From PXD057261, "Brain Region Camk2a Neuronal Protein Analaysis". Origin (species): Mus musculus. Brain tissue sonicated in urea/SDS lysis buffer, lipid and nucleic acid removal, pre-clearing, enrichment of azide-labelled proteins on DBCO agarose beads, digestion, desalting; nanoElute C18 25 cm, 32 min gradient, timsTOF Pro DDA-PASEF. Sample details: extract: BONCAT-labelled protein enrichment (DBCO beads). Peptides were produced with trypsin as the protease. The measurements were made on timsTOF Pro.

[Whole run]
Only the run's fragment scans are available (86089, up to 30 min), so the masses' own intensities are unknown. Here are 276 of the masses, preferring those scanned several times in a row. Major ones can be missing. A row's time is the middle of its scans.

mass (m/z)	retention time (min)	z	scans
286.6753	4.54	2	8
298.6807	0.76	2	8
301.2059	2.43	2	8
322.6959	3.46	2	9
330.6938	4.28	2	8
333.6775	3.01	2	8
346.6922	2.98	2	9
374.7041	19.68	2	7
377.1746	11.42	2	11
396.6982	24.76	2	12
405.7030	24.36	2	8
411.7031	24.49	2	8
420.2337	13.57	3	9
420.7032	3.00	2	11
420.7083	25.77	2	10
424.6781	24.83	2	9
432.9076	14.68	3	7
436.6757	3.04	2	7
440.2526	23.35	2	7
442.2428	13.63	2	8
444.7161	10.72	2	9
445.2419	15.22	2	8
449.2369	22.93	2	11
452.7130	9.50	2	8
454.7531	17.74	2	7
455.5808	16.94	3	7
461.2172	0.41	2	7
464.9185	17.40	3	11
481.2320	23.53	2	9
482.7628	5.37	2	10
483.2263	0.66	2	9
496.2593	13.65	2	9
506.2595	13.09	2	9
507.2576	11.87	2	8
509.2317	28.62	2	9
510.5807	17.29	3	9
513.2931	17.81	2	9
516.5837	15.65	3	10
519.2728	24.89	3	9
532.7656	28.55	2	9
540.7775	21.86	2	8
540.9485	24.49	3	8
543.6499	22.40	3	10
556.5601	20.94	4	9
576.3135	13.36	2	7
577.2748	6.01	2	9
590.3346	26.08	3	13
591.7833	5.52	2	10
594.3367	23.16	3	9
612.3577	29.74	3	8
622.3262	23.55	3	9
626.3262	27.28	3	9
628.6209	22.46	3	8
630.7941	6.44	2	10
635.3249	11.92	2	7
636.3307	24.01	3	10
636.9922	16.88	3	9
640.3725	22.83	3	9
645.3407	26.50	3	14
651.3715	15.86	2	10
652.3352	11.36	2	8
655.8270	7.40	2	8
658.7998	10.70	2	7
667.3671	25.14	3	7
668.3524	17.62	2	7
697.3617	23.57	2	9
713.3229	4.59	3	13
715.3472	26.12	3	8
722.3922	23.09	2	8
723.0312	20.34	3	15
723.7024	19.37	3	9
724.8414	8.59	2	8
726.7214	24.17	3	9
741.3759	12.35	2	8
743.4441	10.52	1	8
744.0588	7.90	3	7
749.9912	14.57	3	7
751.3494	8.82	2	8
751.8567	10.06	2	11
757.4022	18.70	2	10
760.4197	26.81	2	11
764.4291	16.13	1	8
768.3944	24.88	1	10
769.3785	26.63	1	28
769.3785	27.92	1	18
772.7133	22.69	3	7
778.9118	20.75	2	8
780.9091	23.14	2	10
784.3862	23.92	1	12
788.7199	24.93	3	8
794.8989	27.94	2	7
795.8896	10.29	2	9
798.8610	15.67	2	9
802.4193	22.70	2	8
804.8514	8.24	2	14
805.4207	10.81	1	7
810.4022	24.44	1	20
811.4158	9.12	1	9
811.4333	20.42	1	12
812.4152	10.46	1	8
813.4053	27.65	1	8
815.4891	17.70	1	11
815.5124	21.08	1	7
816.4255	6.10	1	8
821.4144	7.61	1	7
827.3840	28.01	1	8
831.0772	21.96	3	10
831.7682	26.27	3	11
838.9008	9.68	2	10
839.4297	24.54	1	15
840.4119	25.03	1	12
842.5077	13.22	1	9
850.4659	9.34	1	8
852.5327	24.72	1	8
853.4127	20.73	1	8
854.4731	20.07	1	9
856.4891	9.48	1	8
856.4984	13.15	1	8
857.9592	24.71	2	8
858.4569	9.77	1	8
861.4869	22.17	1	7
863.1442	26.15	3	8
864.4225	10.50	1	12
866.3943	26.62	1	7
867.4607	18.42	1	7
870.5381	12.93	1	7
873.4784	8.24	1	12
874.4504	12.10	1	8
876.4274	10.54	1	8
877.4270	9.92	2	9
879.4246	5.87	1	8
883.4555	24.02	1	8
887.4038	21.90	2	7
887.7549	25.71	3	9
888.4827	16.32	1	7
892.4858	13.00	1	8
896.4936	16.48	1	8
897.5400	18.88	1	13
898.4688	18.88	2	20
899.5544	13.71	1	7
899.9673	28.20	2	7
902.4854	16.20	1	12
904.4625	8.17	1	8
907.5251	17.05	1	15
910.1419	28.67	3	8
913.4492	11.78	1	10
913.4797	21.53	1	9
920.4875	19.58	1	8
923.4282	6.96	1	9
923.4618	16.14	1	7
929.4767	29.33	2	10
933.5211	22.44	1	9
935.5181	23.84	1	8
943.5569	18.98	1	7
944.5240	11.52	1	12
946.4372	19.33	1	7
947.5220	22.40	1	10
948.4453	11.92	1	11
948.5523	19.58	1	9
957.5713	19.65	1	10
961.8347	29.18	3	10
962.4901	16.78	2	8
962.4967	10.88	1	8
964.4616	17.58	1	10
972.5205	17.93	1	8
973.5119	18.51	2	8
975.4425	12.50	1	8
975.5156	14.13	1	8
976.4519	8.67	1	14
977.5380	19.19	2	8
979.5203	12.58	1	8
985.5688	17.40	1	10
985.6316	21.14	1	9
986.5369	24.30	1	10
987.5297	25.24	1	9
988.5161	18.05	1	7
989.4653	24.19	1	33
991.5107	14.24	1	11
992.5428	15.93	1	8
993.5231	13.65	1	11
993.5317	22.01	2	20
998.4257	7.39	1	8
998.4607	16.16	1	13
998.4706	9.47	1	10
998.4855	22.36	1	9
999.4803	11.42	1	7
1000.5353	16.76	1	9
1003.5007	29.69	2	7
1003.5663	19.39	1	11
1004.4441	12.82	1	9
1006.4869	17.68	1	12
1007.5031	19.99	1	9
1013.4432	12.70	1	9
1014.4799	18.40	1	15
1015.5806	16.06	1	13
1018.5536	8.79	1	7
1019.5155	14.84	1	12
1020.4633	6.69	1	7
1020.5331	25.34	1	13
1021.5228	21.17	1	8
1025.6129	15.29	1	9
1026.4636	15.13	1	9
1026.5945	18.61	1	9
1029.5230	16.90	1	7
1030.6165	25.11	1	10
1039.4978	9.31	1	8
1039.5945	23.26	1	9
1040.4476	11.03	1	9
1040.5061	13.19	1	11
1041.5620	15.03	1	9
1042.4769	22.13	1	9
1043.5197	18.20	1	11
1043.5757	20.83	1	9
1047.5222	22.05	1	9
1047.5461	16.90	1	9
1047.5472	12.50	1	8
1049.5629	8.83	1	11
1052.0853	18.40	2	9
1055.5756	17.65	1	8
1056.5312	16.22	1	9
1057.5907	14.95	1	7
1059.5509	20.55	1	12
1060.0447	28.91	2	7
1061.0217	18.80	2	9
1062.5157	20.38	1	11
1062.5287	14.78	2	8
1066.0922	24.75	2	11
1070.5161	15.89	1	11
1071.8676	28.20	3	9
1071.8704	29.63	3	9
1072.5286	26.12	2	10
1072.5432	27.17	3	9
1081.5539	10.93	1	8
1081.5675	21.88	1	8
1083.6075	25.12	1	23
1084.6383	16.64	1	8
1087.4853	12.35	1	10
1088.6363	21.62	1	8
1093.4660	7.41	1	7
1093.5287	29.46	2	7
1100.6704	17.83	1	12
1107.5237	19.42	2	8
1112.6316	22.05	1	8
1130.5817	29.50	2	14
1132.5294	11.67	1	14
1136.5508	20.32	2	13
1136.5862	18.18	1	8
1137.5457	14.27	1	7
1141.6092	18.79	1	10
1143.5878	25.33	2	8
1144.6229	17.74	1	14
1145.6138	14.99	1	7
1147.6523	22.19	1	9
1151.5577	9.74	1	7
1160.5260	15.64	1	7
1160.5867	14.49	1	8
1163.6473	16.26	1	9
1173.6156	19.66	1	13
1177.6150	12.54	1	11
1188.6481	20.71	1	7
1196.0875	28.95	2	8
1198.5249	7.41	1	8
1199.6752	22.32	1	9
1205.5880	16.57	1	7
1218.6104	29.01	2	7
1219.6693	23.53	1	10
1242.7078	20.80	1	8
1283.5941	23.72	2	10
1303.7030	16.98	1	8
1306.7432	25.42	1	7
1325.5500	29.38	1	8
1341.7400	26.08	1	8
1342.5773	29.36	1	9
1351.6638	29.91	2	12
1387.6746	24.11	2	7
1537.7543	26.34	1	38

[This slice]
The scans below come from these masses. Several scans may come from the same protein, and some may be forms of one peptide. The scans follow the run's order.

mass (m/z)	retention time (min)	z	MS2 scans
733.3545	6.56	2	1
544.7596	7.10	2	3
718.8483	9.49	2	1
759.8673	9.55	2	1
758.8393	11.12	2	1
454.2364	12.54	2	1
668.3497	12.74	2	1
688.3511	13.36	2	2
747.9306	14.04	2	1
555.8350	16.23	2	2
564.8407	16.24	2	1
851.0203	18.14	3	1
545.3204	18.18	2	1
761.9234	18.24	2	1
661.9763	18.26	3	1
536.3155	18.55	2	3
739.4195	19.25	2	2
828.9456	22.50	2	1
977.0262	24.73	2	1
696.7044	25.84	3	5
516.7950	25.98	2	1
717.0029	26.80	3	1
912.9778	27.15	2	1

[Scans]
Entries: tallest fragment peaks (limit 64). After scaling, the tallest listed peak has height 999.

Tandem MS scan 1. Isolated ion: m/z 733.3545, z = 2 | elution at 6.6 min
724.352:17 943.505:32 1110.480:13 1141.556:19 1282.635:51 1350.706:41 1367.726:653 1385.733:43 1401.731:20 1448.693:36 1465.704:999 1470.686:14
Suggested sequence: IIES(+79.97)PERKEER
How sure: moderate
Fragment assignments: parent-H2O++ (724.35), y7 (943.51), y8 (1110.48), y9-H3PO4 (1141.56), parent (1465.70)

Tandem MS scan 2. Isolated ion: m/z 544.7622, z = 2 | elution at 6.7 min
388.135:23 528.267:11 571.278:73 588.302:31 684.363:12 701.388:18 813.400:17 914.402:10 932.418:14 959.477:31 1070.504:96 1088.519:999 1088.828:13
Suggested sequence: EEEIPC(+57.02)RR
How sure: very strong
Fragment assignments: b3 (388.14), y4-NH3 (571.28), y4 (588.30), y5-NH3 (684.36), y5 (701.39), y6-NH3 (813.40), b7 (914.40), y7 (959.48), parent (1088.52)

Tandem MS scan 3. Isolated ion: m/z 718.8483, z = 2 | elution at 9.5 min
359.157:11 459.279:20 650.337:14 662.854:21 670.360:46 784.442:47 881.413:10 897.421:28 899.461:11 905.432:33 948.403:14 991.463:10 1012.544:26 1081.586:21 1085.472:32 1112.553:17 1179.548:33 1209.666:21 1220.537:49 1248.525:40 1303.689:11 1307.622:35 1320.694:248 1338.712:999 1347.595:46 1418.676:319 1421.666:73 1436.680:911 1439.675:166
Suggested sequence: EKS(+79.97)LDLPDRQR
How sure: strong
Fragment assignments: y3 (459.28), y6 (784.44), y7 (899.46), y8 (1012.54), y9-H3PO4 (1081.59), y9 (1179.55), y10-H3PO4 (1209.67), y10 (1307.62), parent (1436.68)

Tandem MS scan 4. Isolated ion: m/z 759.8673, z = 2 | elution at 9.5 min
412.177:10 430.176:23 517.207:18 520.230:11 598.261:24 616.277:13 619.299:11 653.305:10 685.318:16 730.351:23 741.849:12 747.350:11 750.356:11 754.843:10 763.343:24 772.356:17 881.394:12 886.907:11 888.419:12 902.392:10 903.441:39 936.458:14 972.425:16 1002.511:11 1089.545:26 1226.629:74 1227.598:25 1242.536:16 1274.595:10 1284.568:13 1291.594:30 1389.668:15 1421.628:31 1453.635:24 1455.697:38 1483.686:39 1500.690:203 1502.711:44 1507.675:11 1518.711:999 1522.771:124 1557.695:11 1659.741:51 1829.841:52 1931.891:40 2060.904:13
Suggested sequence: EYHSVGVQVEDEK
How sure: strong
Fragment assignments: b3 (430.18), b4 (517.21), y4 (520.23), b5-H2O (598.26), b5 (616.28), y5 (619.30), y6 (747.35), b7 (772.36), y8 (903.44), y9 (1002.51), y10 (1089.55), y12 (1389.67), parent (1518.71)

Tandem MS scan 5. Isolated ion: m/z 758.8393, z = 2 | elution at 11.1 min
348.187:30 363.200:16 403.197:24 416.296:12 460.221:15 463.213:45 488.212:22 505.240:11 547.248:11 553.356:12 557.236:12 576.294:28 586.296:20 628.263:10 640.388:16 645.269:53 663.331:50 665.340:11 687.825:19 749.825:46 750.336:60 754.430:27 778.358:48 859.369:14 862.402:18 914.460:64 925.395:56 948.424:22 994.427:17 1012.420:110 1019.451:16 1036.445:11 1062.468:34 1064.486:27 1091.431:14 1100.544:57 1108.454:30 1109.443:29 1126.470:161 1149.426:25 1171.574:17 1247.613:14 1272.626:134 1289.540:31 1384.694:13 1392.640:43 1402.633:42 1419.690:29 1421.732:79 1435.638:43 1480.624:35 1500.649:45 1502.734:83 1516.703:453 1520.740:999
Suggested sequence: GGLYNSM(+15.99)DSLDSNK
How sure: very strong
Fragment assignments: y3 (348.19), y4 (463.21), b5-NH3 (488.21), b5 (505.24), y5 (576.29), y11++ (645.27), y6 (663.33), parent-H2O++ (749.83), y7 (778.36), y8 (925.40), y9-CH4SO (948.42), y9-H2O (994.43), y9 (1012.42), b10-H2O (1036.45), y10-CH4SO (1062.47), y10-H2O (1108.45), y10-NH3 (1109.44), y10 (1126.47), y11 (1289.54), y12 (1402.63)

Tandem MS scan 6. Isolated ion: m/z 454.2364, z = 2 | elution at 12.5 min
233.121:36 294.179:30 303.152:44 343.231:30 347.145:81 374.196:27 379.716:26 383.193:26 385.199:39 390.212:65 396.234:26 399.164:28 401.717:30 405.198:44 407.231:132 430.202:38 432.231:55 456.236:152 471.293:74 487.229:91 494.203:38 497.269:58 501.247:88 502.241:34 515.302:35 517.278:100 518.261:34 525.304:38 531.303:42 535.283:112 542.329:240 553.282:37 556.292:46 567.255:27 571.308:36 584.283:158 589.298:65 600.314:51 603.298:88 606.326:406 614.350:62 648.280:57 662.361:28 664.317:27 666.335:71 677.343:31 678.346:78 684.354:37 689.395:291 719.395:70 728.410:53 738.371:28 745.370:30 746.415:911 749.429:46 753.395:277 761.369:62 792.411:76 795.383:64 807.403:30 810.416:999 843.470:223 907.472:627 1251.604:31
Suggested sequence: PGFAQM(+15.99)LK
How sure: very strong
Fragment assignments: y3-CH4SO (343.23), y3 (407.23), y4-CH4SO (471.29), FAQM(+15.99) internal (494.20), b5 (501.25), y4-H2O (517.28), y4-NH3 (518.26), y5-CH4SO (542.33), b6-CH4SO (584.28), y5-NH3 (589.30), y5 (606.33), b6 (648.28), y6-CH4SO (689.40), y7-CH4SO (746.42), y6 (753.40), b7 (761.37), y7 (810.42), parent (907.47)

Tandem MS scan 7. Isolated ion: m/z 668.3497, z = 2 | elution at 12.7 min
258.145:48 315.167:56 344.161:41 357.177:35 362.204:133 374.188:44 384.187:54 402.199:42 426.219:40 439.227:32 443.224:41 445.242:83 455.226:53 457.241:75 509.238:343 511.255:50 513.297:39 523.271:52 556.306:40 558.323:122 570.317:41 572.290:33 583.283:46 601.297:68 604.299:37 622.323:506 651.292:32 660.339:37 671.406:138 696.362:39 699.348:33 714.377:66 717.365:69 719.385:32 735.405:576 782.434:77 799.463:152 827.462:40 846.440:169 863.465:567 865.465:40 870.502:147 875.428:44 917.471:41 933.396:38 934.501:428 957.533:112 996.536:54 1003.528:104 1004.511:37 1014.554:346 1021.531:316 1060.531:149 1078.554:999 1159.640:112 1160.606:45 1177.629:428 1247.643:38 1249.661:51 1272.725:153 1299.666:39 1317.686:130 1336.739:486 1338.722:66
Suggested sequence: SAVGSAQLLM(+15.99)SQK
How sure: very strong
Fragment assignments: b3 (258.15), b4 (315.17), y3 (362.20), b5-H2O (384.19), b5 (402.20), y4-CH4SO (445.24), b6-H2O (455.23), y4 (509.24), y5-CH4SO (558.32), b7-H2O (583.28), b7 (601.30), y5 (622.32), y6-CH4SO (671.41), b8-H2O (696.36), b8 (714.38), y6 (735.41), a9 (799.46), b9 (827.46), y7-NH3 (846.44), y7 (863.47), y8-CH4SO (870.50), y8-NH3 (917.47), y8 (934.50), y9-CH4SO (957.53), y9-H2O (1003.53), y9-NH3 (1004.51), y10-CH4SO (1014.55), y9 (1021.53), y10 (1078.55), y11-NH3 (1160.61), y11 (1177.63)

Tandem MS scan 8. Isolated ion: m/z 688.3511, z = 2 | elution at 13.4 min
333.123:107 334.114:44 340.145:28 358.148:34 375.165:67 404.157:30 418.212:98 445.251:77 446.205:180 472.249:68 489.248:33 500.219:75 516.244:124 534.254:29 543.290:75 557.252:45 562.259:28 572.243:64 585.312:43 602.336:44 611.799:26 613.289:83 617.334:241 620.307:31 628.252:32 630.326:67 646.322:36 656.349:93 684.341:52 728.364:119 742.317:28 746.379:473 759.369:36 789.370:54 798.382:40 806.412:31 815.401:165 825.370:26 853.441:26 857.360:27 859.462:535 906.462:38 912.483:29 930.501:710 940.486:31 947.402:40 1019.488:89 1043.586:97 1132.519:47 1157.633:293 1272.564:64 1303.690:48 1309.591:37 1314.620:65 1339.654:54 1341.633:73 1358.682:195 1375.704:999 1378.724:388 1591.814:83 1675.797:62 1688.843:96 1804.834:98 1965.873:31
Suggested sequence: AM(+15.99)NLALETAAAQR
How sure: very strong
Fragment assignments: b3 (333.12), a4 (418.21), y4 (445.25), b4 (446.21), b5-NH3 (500.22), a6 (602.34), y6 (617.33), b6 (630.33), parent-CH4SO++ (656.35), y7-H2O (728.36), y7 (746.38), b7 (759.37), y8 (859.46), y9-H2O (912.48), y9 (930.50), y10 (1043.59), y11 (1157.63), parent (1375.70)

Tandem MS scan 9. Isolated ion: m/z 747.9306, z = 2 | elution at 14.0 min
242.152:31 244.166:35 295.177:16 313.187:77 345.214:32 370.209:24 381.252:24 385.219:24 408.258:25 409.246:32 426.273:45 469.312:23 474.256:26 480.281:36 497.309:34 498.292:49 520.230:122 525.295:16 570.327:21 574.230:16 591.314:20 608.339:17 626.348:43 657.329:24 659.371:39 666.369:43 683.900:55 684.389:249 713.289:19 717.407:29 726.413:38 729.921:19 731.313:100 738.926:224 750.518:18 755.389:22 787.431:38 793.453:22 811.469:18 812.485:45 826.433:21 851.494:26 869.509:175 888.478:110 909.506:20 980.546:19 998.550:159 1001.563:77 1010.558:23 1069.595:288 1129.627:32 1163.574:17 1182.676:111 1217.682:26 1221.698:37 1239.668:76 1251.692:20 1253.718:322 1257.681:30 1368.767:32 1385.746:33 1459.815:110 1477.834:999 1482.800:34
Suggested sequence: QLALAEGKPIETPK
How sure: very strong
Fragment assignments: b2 (242.15), y2 (244.17), b3-H2O (295.18), b3 (313.19), y3 (345.21), b4-H2O (408.26), b4-NH3 (409.25), b4 (426.27), a5 (469.31), y4 (474.26), b5-NH3 (480.28), b5 (497.31), b6-H2O (608.34), b6 (626.35), y13++ (683.90), y6 (684.39), parent-H2O++ (738.93), b8-H2O (793.45), b8 (811.47), y7 (812.49), y8-H2O (851.49), y8 (869.51), y9-H2O (980.55), y9 (998.55), y10 (1069.60), y11 (1182.68), b12 (1251.69), y12 (1253.72)

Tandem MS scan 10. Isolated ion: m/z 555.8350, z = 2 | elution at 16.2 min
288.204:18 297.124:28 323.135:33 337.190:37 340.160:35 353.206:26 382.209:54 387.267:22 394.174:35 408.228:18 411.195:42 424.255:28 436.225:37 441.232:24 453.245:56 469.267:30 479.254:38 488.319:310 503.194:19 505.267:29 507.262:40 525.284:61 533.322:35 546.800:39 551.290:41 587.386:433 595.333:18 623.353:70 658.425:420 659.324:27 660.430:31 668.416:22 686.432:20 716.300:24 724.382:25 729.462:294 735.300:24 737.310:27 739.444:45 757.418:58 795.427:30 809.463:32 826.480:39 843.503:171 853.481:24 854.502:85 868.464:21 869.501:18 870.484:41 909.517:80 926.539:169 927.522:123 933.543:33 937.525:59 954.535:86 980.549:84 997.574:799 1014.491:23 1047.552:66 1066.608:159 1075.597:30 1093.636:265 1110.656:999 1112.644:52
Suggested sequence: LAT(-18.01)NAAVTVLR
How sure: strong
Fragment assignments: y2 (288.20), AT(-18.01)NA internal (340.16), b4 (382.21), y3 (387.27), b5-NH3 (436.23), b5 (453.25), y4 (488.32), b6-NH3 (507.26), y5 (587.39), b7 (623.35), y6 (658.43), y7 (729.46), y8-NH3 (826.48), y8 (843.50), y9-NH3 (909.52), y9 (926.54), y10-NH3 (980.55), y10 (997.57), parent (1110.66)

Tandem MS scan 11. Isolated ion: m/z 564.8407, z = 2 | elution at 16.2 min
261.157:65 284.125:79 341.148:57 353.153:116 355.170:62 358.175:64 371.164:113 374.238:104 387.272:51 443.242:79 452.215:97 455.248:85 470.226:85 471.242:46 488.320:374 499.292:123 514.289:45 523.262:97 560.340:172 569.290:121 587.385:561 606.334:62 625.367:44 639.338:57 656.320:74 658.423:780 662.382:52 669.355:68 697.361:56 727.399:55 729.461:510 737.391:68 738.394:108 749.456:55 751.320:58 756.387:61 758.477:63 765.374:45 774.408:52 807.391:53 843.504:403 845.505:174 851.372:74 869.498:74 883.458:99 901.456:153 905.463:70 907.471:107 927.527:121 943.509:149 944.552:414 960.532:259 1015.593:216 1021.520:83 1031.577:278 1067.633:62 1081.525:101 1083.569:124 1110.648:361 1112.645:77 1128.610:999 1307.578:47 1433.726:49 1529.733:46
Against scan 10, this peptide measures about 18.01 Da heavier. The peaks in common include that scan's y3, y4, y5, y6, y7 and y8. Shifted by that mass: that scan's y9 to 944.55, y10 to 1015.59.
Suggested sequence: LATNAAVTVLR
How sure: very strong
Fragment assignments: ATNA internal (358.18), y3 (387.27), y4 (488.32), y10-H2O++ (499.29), y5 (587.39), y6 (658.42), y7 (729.46), y8 (843.50), y9-NH3 (927.53), y9 (944.55), y10 (1015.59)

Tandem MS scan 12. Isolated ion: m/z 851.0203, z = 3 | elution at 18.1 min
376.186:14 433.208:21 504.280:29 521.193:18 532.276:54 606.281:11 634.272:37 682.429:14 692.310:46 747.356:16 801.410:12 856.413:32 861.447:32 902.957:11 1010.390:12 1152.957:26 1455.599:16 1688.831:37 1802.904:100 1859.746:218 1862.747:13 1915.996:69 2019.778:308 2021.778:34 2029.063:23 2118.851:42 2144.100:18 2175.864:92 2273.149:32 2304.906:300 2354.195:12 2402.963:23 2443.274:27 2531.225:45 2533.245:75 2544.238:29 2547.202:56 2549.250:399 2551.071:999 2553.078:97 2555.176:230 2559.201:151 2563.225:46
Suggested sequence: FVEGVC(+57.02)PFC(+57.02)GYEEARGDQC(+57.02)DR
How sure: strong
Fragment assignments: b3 (376.19), b4 (433.21), a5 (504.28), b5 (532.28), b6 (692.31), y16++ (1010.39), y19++ (1152.96), y12 (1455.60), y15 (1859.75), y16 (2019.78), y17 (2118.85), y18 (2175.86), y19 (2304.91)
Further peaks fit a co-eluting peptide: FEEDIINSM(+15.99)SNSPATSKPPVTLR, 3+, precursor 850.43. Ions: b5 (634.27), y6 (682.43), b6 (747.36), y17 (1802.90), y18 (1916.00), y19 (2029.06), y20 (2144.10), y21 (2273.15)

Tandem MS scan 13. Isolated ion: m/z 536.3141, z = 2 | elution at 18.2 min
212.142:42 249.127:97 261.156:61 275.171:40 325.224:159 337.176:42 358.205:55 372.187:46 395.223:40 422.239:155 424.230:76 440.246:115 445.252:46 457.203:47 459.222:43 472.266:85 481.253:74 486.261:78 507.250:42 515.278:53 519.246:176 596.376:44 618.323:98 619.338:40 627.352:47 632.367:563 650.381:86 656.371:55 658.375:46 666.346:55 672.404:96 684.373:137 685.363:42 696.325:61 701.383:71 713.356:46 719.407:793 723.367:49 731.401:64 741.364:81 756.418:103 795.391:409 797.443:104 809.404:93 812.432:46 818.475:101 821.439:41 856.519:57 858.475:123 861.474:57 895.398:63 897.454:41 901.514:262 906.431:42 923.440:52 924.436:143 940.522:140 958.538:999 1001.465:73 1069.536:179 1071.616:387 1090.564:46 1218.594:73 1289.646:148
Suggested sequence: IGT(-18.01)VSPLFQK
How sure: strong
Fragment assignments: y2 (275.17), y3 (422.24), b5 (440.25), y5 (632.37), b7 (650.38), y6 (719.41), b8 (797.44), y7 (818.48), y8 (901.51), y9-H2O (940.52), y9 (958.54), parent (1071.62)

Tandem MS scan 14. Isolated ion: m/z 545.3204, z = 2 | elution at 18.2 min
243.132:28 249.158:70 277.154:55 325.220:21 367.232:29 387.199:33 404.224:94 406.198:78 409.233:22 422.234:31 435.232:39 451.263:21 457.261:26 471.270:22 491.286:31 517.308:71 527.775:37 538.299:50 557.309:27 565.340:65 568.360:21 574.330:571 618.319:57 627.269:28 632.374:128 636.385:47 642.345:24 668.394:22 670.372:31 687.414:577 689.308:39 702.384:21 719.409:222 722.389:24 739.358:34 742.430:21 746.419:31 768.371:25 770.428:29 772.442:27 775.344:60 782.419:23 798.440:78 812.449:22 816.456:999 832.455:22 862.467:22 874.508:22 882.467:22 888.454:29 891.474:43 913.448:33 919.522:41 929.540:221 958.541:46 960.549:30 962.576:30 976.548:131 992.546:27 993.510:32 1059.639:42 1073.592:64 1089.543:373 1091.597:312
Compared with scan 13, this peptide measures about 18.01 Da heavier. The peaks in common include scan 13's y3, y5 and y6. Shifted by that mass: scan 13's b7 to 668.39, y8 to 919.52, y9 to 976.55.
Suggested sequence: IGTVSPLFQK
How sure: strong
Fragment assignments: y3 (422.23), y8-H2O++ (451.26), y4-H2O (517.31), y5 (632.37), b7 (668.39), y6-NH3 (702.38), y6 (719.41), y8 (919.52), y9-H2O (958.54), y9 (976.55)

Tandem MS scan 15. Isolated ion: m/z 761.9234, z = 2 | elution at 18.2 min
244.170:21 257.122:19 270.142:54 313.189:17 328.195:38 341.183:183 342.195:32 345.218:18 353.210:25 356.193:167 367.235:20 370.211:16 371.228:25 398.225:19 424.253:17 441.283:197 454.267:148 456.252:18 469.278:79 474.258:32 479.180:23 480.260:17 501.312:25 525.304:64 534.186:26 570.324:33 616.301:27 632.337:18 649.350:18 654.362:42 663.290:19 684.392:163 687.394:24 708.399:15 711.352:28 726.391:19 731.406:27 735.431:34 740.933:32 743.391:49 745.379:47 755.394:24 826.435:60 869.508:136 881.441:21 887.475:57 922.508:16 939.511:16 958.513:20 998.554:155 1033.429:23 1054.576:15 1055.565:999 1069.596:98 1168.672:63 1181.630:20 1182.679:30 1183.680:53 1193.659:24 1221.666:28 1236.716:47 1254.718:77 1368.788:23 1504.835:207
Relative to scan 9, this peptide measures about 27.99 Da heavier. Recurring here: that scan's y2, y3, y4, y6, y8, y9, y10 and y11. Moved by the same mass: scan 9's b2 to 270.14, b4 to 454.27, b5 to 525.30.
Suggested sequence: (+27.99)-QLALAEGKPIETPK
How sure: strong
Fragment assignments: y2 (244.17), b2 (270.14), a3 (313.19), b3 (341.18), y3 (345.22), b4 (454.27), y4-H2O (456.25), y4 (474.26), b5 (525.30), y5-NH3 (570.32), y6 (684.39), y8 (869.51), y9 (998.55), y10 (1069.60), y11 (1182.68)

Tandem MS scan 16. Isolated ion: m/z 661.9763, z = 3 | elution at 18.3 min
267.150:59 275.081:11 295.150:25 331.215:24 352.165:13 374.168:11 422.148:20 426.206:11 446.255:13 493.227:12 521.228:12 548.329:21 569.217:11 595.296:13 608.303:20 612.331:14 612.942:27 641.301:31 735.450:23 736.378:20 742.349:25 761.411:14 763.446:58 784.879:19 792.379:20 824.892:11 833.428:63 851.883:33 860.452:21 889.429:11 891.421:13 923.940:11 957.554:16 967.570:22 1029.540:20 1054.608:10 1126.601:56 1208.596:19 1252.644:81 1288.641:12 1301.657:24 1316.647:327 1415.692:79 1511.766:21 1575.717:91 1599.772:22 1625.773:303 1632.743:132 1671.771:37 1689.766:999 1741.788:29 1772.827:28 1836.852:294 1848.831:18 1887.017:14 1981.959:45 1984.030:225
Suggested sequence: FFGGC(+57.02)VPEM(+15.99)ALTPDDRR
How sure: very strong
Fragment assignments: a2 (267.15), GGC(+57.02) internal (275.08), b2 (295.15), y2 (331.22), b3 (352.17), FGGC(+57.02) internal (422.15), y3 (446.26), b5 (569.22), y5-NH3 (641.30), y6-NH3 (742.35), y11 (1316.65), y12 (1415.69), y13 (1575.72), y15-CH4SO (1625.77), y14 (1632.74), y15-H2O (1671.77), y15 (1689.77), y16-CH4SO (1772.83), y16 (1836.85)

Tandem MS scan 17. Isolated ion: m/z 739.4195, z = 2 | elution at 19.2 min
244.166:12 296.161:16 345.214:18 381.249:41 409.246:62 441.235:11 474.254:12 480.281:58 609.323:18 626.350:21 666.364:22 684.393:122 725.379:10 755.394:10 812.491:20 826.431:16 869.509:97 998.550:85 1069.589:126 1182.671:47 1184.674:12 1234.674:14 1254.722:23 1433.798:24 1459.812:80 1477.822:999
Relative to scan 9, this peptide measures about 17.02 Da lighter. The peaks in common include that scan's y3, y4, y6, y7, y8, y9, y10 and y11. Shifted by that mass: that scan's b3 to 296.16, b4 to 409.25, b5 to 480.28, b6 to 609.32, b12 to 1234.67.
Suggested sequence: (-17.03)-QLALAEGKPIETPK
How sure: very strong
Fragment assignments: y2 (244.17), b3 (296.16), y3 (345.21), a4 (381.25), b4 (409.25), PIET internal (441.24), y4 (474.25), b5 (480.28), b6 (609.32), b13++ (666.36), y6 (684.39), y7 (812.49), y8 (869.51), y9 (998.55), y10 (1069.59), y11 (1182.67), b12 (1234.67), parent (1477.82)

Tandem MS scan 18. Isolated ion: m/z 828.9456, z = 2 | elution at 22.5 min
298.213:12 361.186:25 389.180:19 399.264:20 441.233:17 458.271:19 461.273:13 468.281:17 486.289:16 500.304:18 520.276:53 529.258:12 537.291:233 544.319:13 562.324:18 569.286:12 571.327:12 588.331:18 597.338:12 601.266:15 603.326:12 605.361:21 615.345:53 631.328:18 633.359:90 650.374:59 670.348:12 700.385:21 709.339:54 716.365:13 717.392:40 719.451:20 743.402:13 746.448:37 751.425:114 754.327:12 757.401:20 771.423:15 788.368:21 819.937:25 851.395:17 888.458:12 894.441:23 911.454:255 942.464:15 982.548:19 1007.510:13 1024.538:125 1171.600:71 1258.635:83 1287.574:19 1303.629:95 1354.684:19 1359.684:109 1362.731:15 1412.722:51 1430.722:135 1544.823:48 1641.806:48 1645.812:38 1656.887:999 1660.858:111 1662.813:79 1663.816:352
Suggested sequence: ILATSFIC(+57.02)TLPAGHR
How sure: very strong
Fragment assignments: b3 (298.21), b4 (399.26), b5-H2O (468.28), b5 (486.29), y5 (537.29), b6-H2O (615.35), b6 (633.36), y6 (650.37), b7 (746.45), y7 (751.43), parent-H2O++ (819.94), b8-H2O (888.46), y8 (911.45), b9 (1007.51), y9 (1024.54), y10 (1171.60), y11 (1258.64), y12 (1359.68), y13-H2O (1412.72), y13 (1430.72), parent (1656.89)

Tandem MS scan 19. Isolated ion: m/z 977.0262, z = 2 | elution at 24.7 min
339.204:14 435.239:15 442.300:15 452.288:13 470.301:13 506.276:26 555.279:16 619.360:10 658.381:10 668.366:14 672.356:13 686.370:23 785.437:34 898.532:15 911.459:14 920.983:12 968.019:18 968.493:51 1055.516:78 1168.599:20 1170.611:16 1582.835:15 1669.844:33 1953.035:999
Suggested sequence: IGLSVSEVISGYEIAC(+57.02)KK
How sure: very strong
Fragment assignments: y3 (435.24), a5 (442.30), b5-H2O (452.29), b5 (470.30), y4 (506.28), y5 (619.36), a7 (658.38), b7-H2O (668.37), b7 (686.37), b8 (785.44), b9 (898.53), y7 (911.46), parent-H2O++ (968.02), y8 (968.49), y9 (1055.52), y10 (1168.60), y14 (1582.84), y15 (1669.84), parent (1953.04)

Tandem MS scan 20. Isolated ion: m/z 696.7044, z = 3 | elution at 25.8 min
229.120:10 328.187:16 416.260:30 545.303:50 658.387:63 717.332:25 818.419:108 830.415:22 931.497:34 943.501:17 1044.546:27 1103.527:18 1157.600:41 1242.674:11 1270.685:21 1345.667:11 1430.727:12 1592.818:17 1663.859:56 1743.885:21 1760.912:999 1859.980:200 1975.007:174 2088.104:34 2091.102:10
Suggested sequence: IDVPANRYDLLC(+57.02)LEGLAR
How sure: very strong
Fragment assignments: b2 (229.12), b3 (328.19), y4 (416.26), y5 (545.30), y6 (658.39), PANRYD internal (717.33), y7 (818.42), y8 (931.50), parent++ (1044.55), b10 (1157.60), b11 (1270.69), b12 (1430.73), y13 (1592.82), y14 (1663.86), y15-NH3 (1743.89), y15 (1760.91), y16 (1859.98), y17 (1975.01), parent (2088.10)

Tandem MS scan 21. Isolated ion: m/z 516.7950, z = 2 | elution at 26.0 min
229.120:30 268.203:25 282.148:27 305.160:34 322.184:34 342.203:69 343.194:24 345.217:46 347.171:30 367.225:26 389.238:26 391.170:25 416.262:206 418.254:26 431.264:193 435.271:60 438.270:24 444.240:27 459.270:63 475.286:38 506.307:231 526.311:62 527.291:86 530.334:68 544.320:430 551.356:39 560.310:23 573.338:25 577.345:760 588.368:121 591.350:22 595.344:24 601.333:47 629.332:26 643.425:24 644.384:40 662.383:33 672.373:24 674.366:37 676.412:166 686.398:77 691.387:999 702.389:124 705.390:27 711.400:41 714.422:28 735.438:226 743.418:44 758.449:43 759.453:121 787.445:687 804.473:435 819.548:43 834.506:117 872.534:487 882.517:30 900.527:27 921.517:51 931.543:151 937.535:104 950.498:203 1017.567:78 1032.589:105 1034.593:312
Suggested sequence: DLLFQALGR
How sure: moderate
Fragment assignments: b2 (229.12), b3 (342.20), FQA internal (347.17), y4 (416.26), y5-NH3 (527.29), y5 (544.32), y6-NH3 (674.37), y6 (691.39), y7-NH3 (787.45), y7 (804.47), y8-NH3 (900.53), parent (1032.59)

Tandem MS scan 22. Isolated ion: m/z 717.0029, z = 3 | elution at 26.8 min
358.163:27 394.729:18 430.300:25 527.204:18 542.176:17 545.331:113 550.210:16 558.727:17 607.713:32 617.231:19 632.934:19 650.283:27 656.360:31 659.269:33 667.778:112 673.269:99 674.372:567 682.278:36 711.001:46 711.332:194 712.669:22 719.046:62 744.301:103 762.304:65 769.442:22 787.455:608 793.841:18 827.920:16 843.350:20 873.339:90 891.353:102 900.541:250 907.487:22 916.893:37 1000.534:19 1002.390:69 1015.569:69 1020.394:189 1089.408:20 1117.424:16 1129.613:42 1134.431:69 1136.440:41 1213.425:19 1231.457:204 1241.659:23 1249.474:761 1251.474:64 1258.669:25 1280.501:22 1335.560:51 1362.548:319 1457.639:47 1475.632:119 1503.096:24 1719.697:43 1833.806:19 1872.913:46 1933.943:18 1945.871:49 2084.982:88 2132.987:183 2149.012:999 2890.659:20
Suggested sequence: EM(+15.99)EREAEENDLLEDILGK
How sure: very strong
Fragment assignments: LED internal (358.16), y4 (430.30), y5 (545.33), b9-H2O++ (558.73), y6-H2O (656.36), b5-H2O (673.27), y6 (674.37), parent-H2O+++ (711.00), parent-NH3+++ (711.33), b6-H2O (744.30), b6 (762.30), y7-H2O (769.44), y7 (787.46), b13-H2O++ (793.84), b7-H2O (873.34), b7 (891.35), y8 (900.54), b15++ (916.89), b8-H2O (1002.39), y9 (1015.57), b8 (1020.39), b9-NH3 (1117.42), y10 (1129.61), b9 (1134.43), b10-H2O (1231.46), b10 (1249.47), y11 (1258.67), b11 (1362.55), b12-H2O (1457.64), b12 (1475.63), b14 (1719.70), y16 (1872.91), b16 (1945.87)

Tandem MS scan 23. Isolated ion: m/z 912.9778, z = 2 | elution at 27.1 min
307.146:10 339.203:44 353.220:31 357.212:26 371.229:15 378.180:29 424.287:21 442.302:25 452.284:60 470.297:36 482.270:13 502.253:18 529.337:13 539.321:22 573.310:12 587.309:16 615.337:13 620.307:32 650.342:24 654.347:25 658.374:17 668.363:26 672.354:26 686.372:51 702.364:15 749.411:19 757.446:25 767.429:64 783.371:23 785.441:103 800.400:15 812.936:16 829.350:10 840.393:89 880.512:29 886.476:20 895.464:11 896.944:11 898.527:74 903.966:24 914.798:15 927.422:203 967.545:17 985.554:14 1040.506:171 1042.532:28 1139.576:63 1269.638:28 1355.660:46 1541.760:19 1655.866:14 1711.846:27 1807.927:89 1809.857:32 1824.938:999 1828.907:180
Relative to scan 19, the neutral mass is about 128.10 Da lighter. The peaks in common include that scan's b5, b7, b8 and b9. Moved by the same mass: scan 19's y3 to 307.15 (y2 here), y4 to 378.18 (y3 here), y7 to 783.37 (y6 here), y8 to 840.39 (y7 here), y9 to 927.42 (y8 here).
Suggested sequence: IGLSVSEVISGYEIAC(+57.02)K
How sure: very strong
Fragment assignments: y2 (307.15), b4-H2O (353.22), GLSV internal (357.21), b4 (371.23), y3 (378.18), a5 (442.30), b5-H2O (452.28), b5 (470.30), b6-H2O (539.32), y5 (620.31), a7 (658.37), b7-H2O (668.36), b7 (686.37), a8 (757.45), b8-H2O (767.43), y6 (783.37), b8 (785.44), y7 (840.39), b9-H2O (880.51), b9 (898.53), parent-H2O++ (903.97), y8 (927.42), b10-H2O (967.55), b10 (985.55), y9 (1040.51), y10 (1139.58), y12 (1355.66), y14 (1541.76), y16 (1711.85), parent (1824.94)

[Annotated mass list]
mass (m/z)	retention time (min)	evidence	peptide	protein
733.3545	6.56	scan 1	IIES(+79.97)PERKEER (uncertain)	Dlgap2, if the peptide is right
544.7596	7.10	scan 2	EEEIPC(+57.02)RR	Dlgap2
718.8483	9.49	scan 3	EKS(+79.97)LDLPDRQR	Dlgap2
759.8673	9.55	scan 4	EYHSVGVQVEDEK	Dlgap2
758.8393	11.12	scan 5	GGLYNSM(+15.99)DSLDSNK	Dlgap2
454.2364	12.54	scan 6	PGFAQM(+15.99)LK	Cct8
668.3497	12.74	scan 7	SAVGSAQLLM(+15.99)SQK	Dlgap2 (or a close relative)
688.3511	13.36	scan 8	AM(+15.99)NLALETAAAQR	Dlgap2
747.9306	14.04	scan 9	QLALAEGKPIETPK	Mars1
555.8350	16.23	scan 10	LAT(-18.01)NAAVTVLR	Cct8
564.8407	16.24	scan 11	LATNAAVTVLR	Cct8
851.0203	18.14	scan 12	FVEGVC(+57.02)PFC(+57.02)GYEEARGDQC(+57.02)DR	Mars1
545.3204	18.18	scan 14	IGTVSPLFQK	Mars1
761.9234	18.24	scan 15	(+27.99)-QLALAEGKPIETPK	Mars1
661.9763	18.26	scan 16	FFGGC(+57.02)VPEM(+15.99)ALTPDDRR	Mars1
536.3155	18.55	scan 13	IGT(-18.01)VSPLFQK	Mars1
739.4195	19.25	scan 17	(-17.03)-QLALAEGKPIETPK	Mars1
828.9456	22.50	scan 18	ILATSFIC(+57.02)TLPAGHR	Mars1
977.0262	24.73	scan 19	IGLSVSEVISGYEIAC(+57.02)KK	Cct8
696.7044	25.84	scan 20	IDVPANRYDLLC(+57.02)LEGLAR	Farsb
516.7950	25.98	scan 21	DLLFQALGR (uncertain)	Farsb, if the peptide is right
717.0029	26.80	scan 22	EM(+15.99)EREAEENDLLEDILGK	Dlgap2
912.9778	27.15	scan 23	IGLSVSEVISGYEIAC(+57.02)K	Cct8

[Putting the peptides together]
- Scans 2, 3, 4, 5, 7, 8 and 22: 7 peptides of Disks large-associated protein 2 (Dlgap2, Q8BJ42). These scans cover residues 428-435, 662-688, 754-766, 892-909, 912-924 and 1010-1020 of its 1059 residues. 1 of the peptides could also come from a close relative. Scan 1 may belong here too.
- Scans 6, 10, 11, 19 and 23: 4 peptides of T-complex protein 1 subunit theta (Cct8, P42932). These scans cover residues 9-16, 121-138 and 510-520 of its 548 residues.
- Scans 9, 12, 13, 14, 15, 16, 17 and 18: 5 peptides of Methionine--tRNA ligase, cytoplasmic (Mars1, Q68FL6). These scans cover residues 402-422, 666-682, 782-806 and 884-897 of its 902 residues.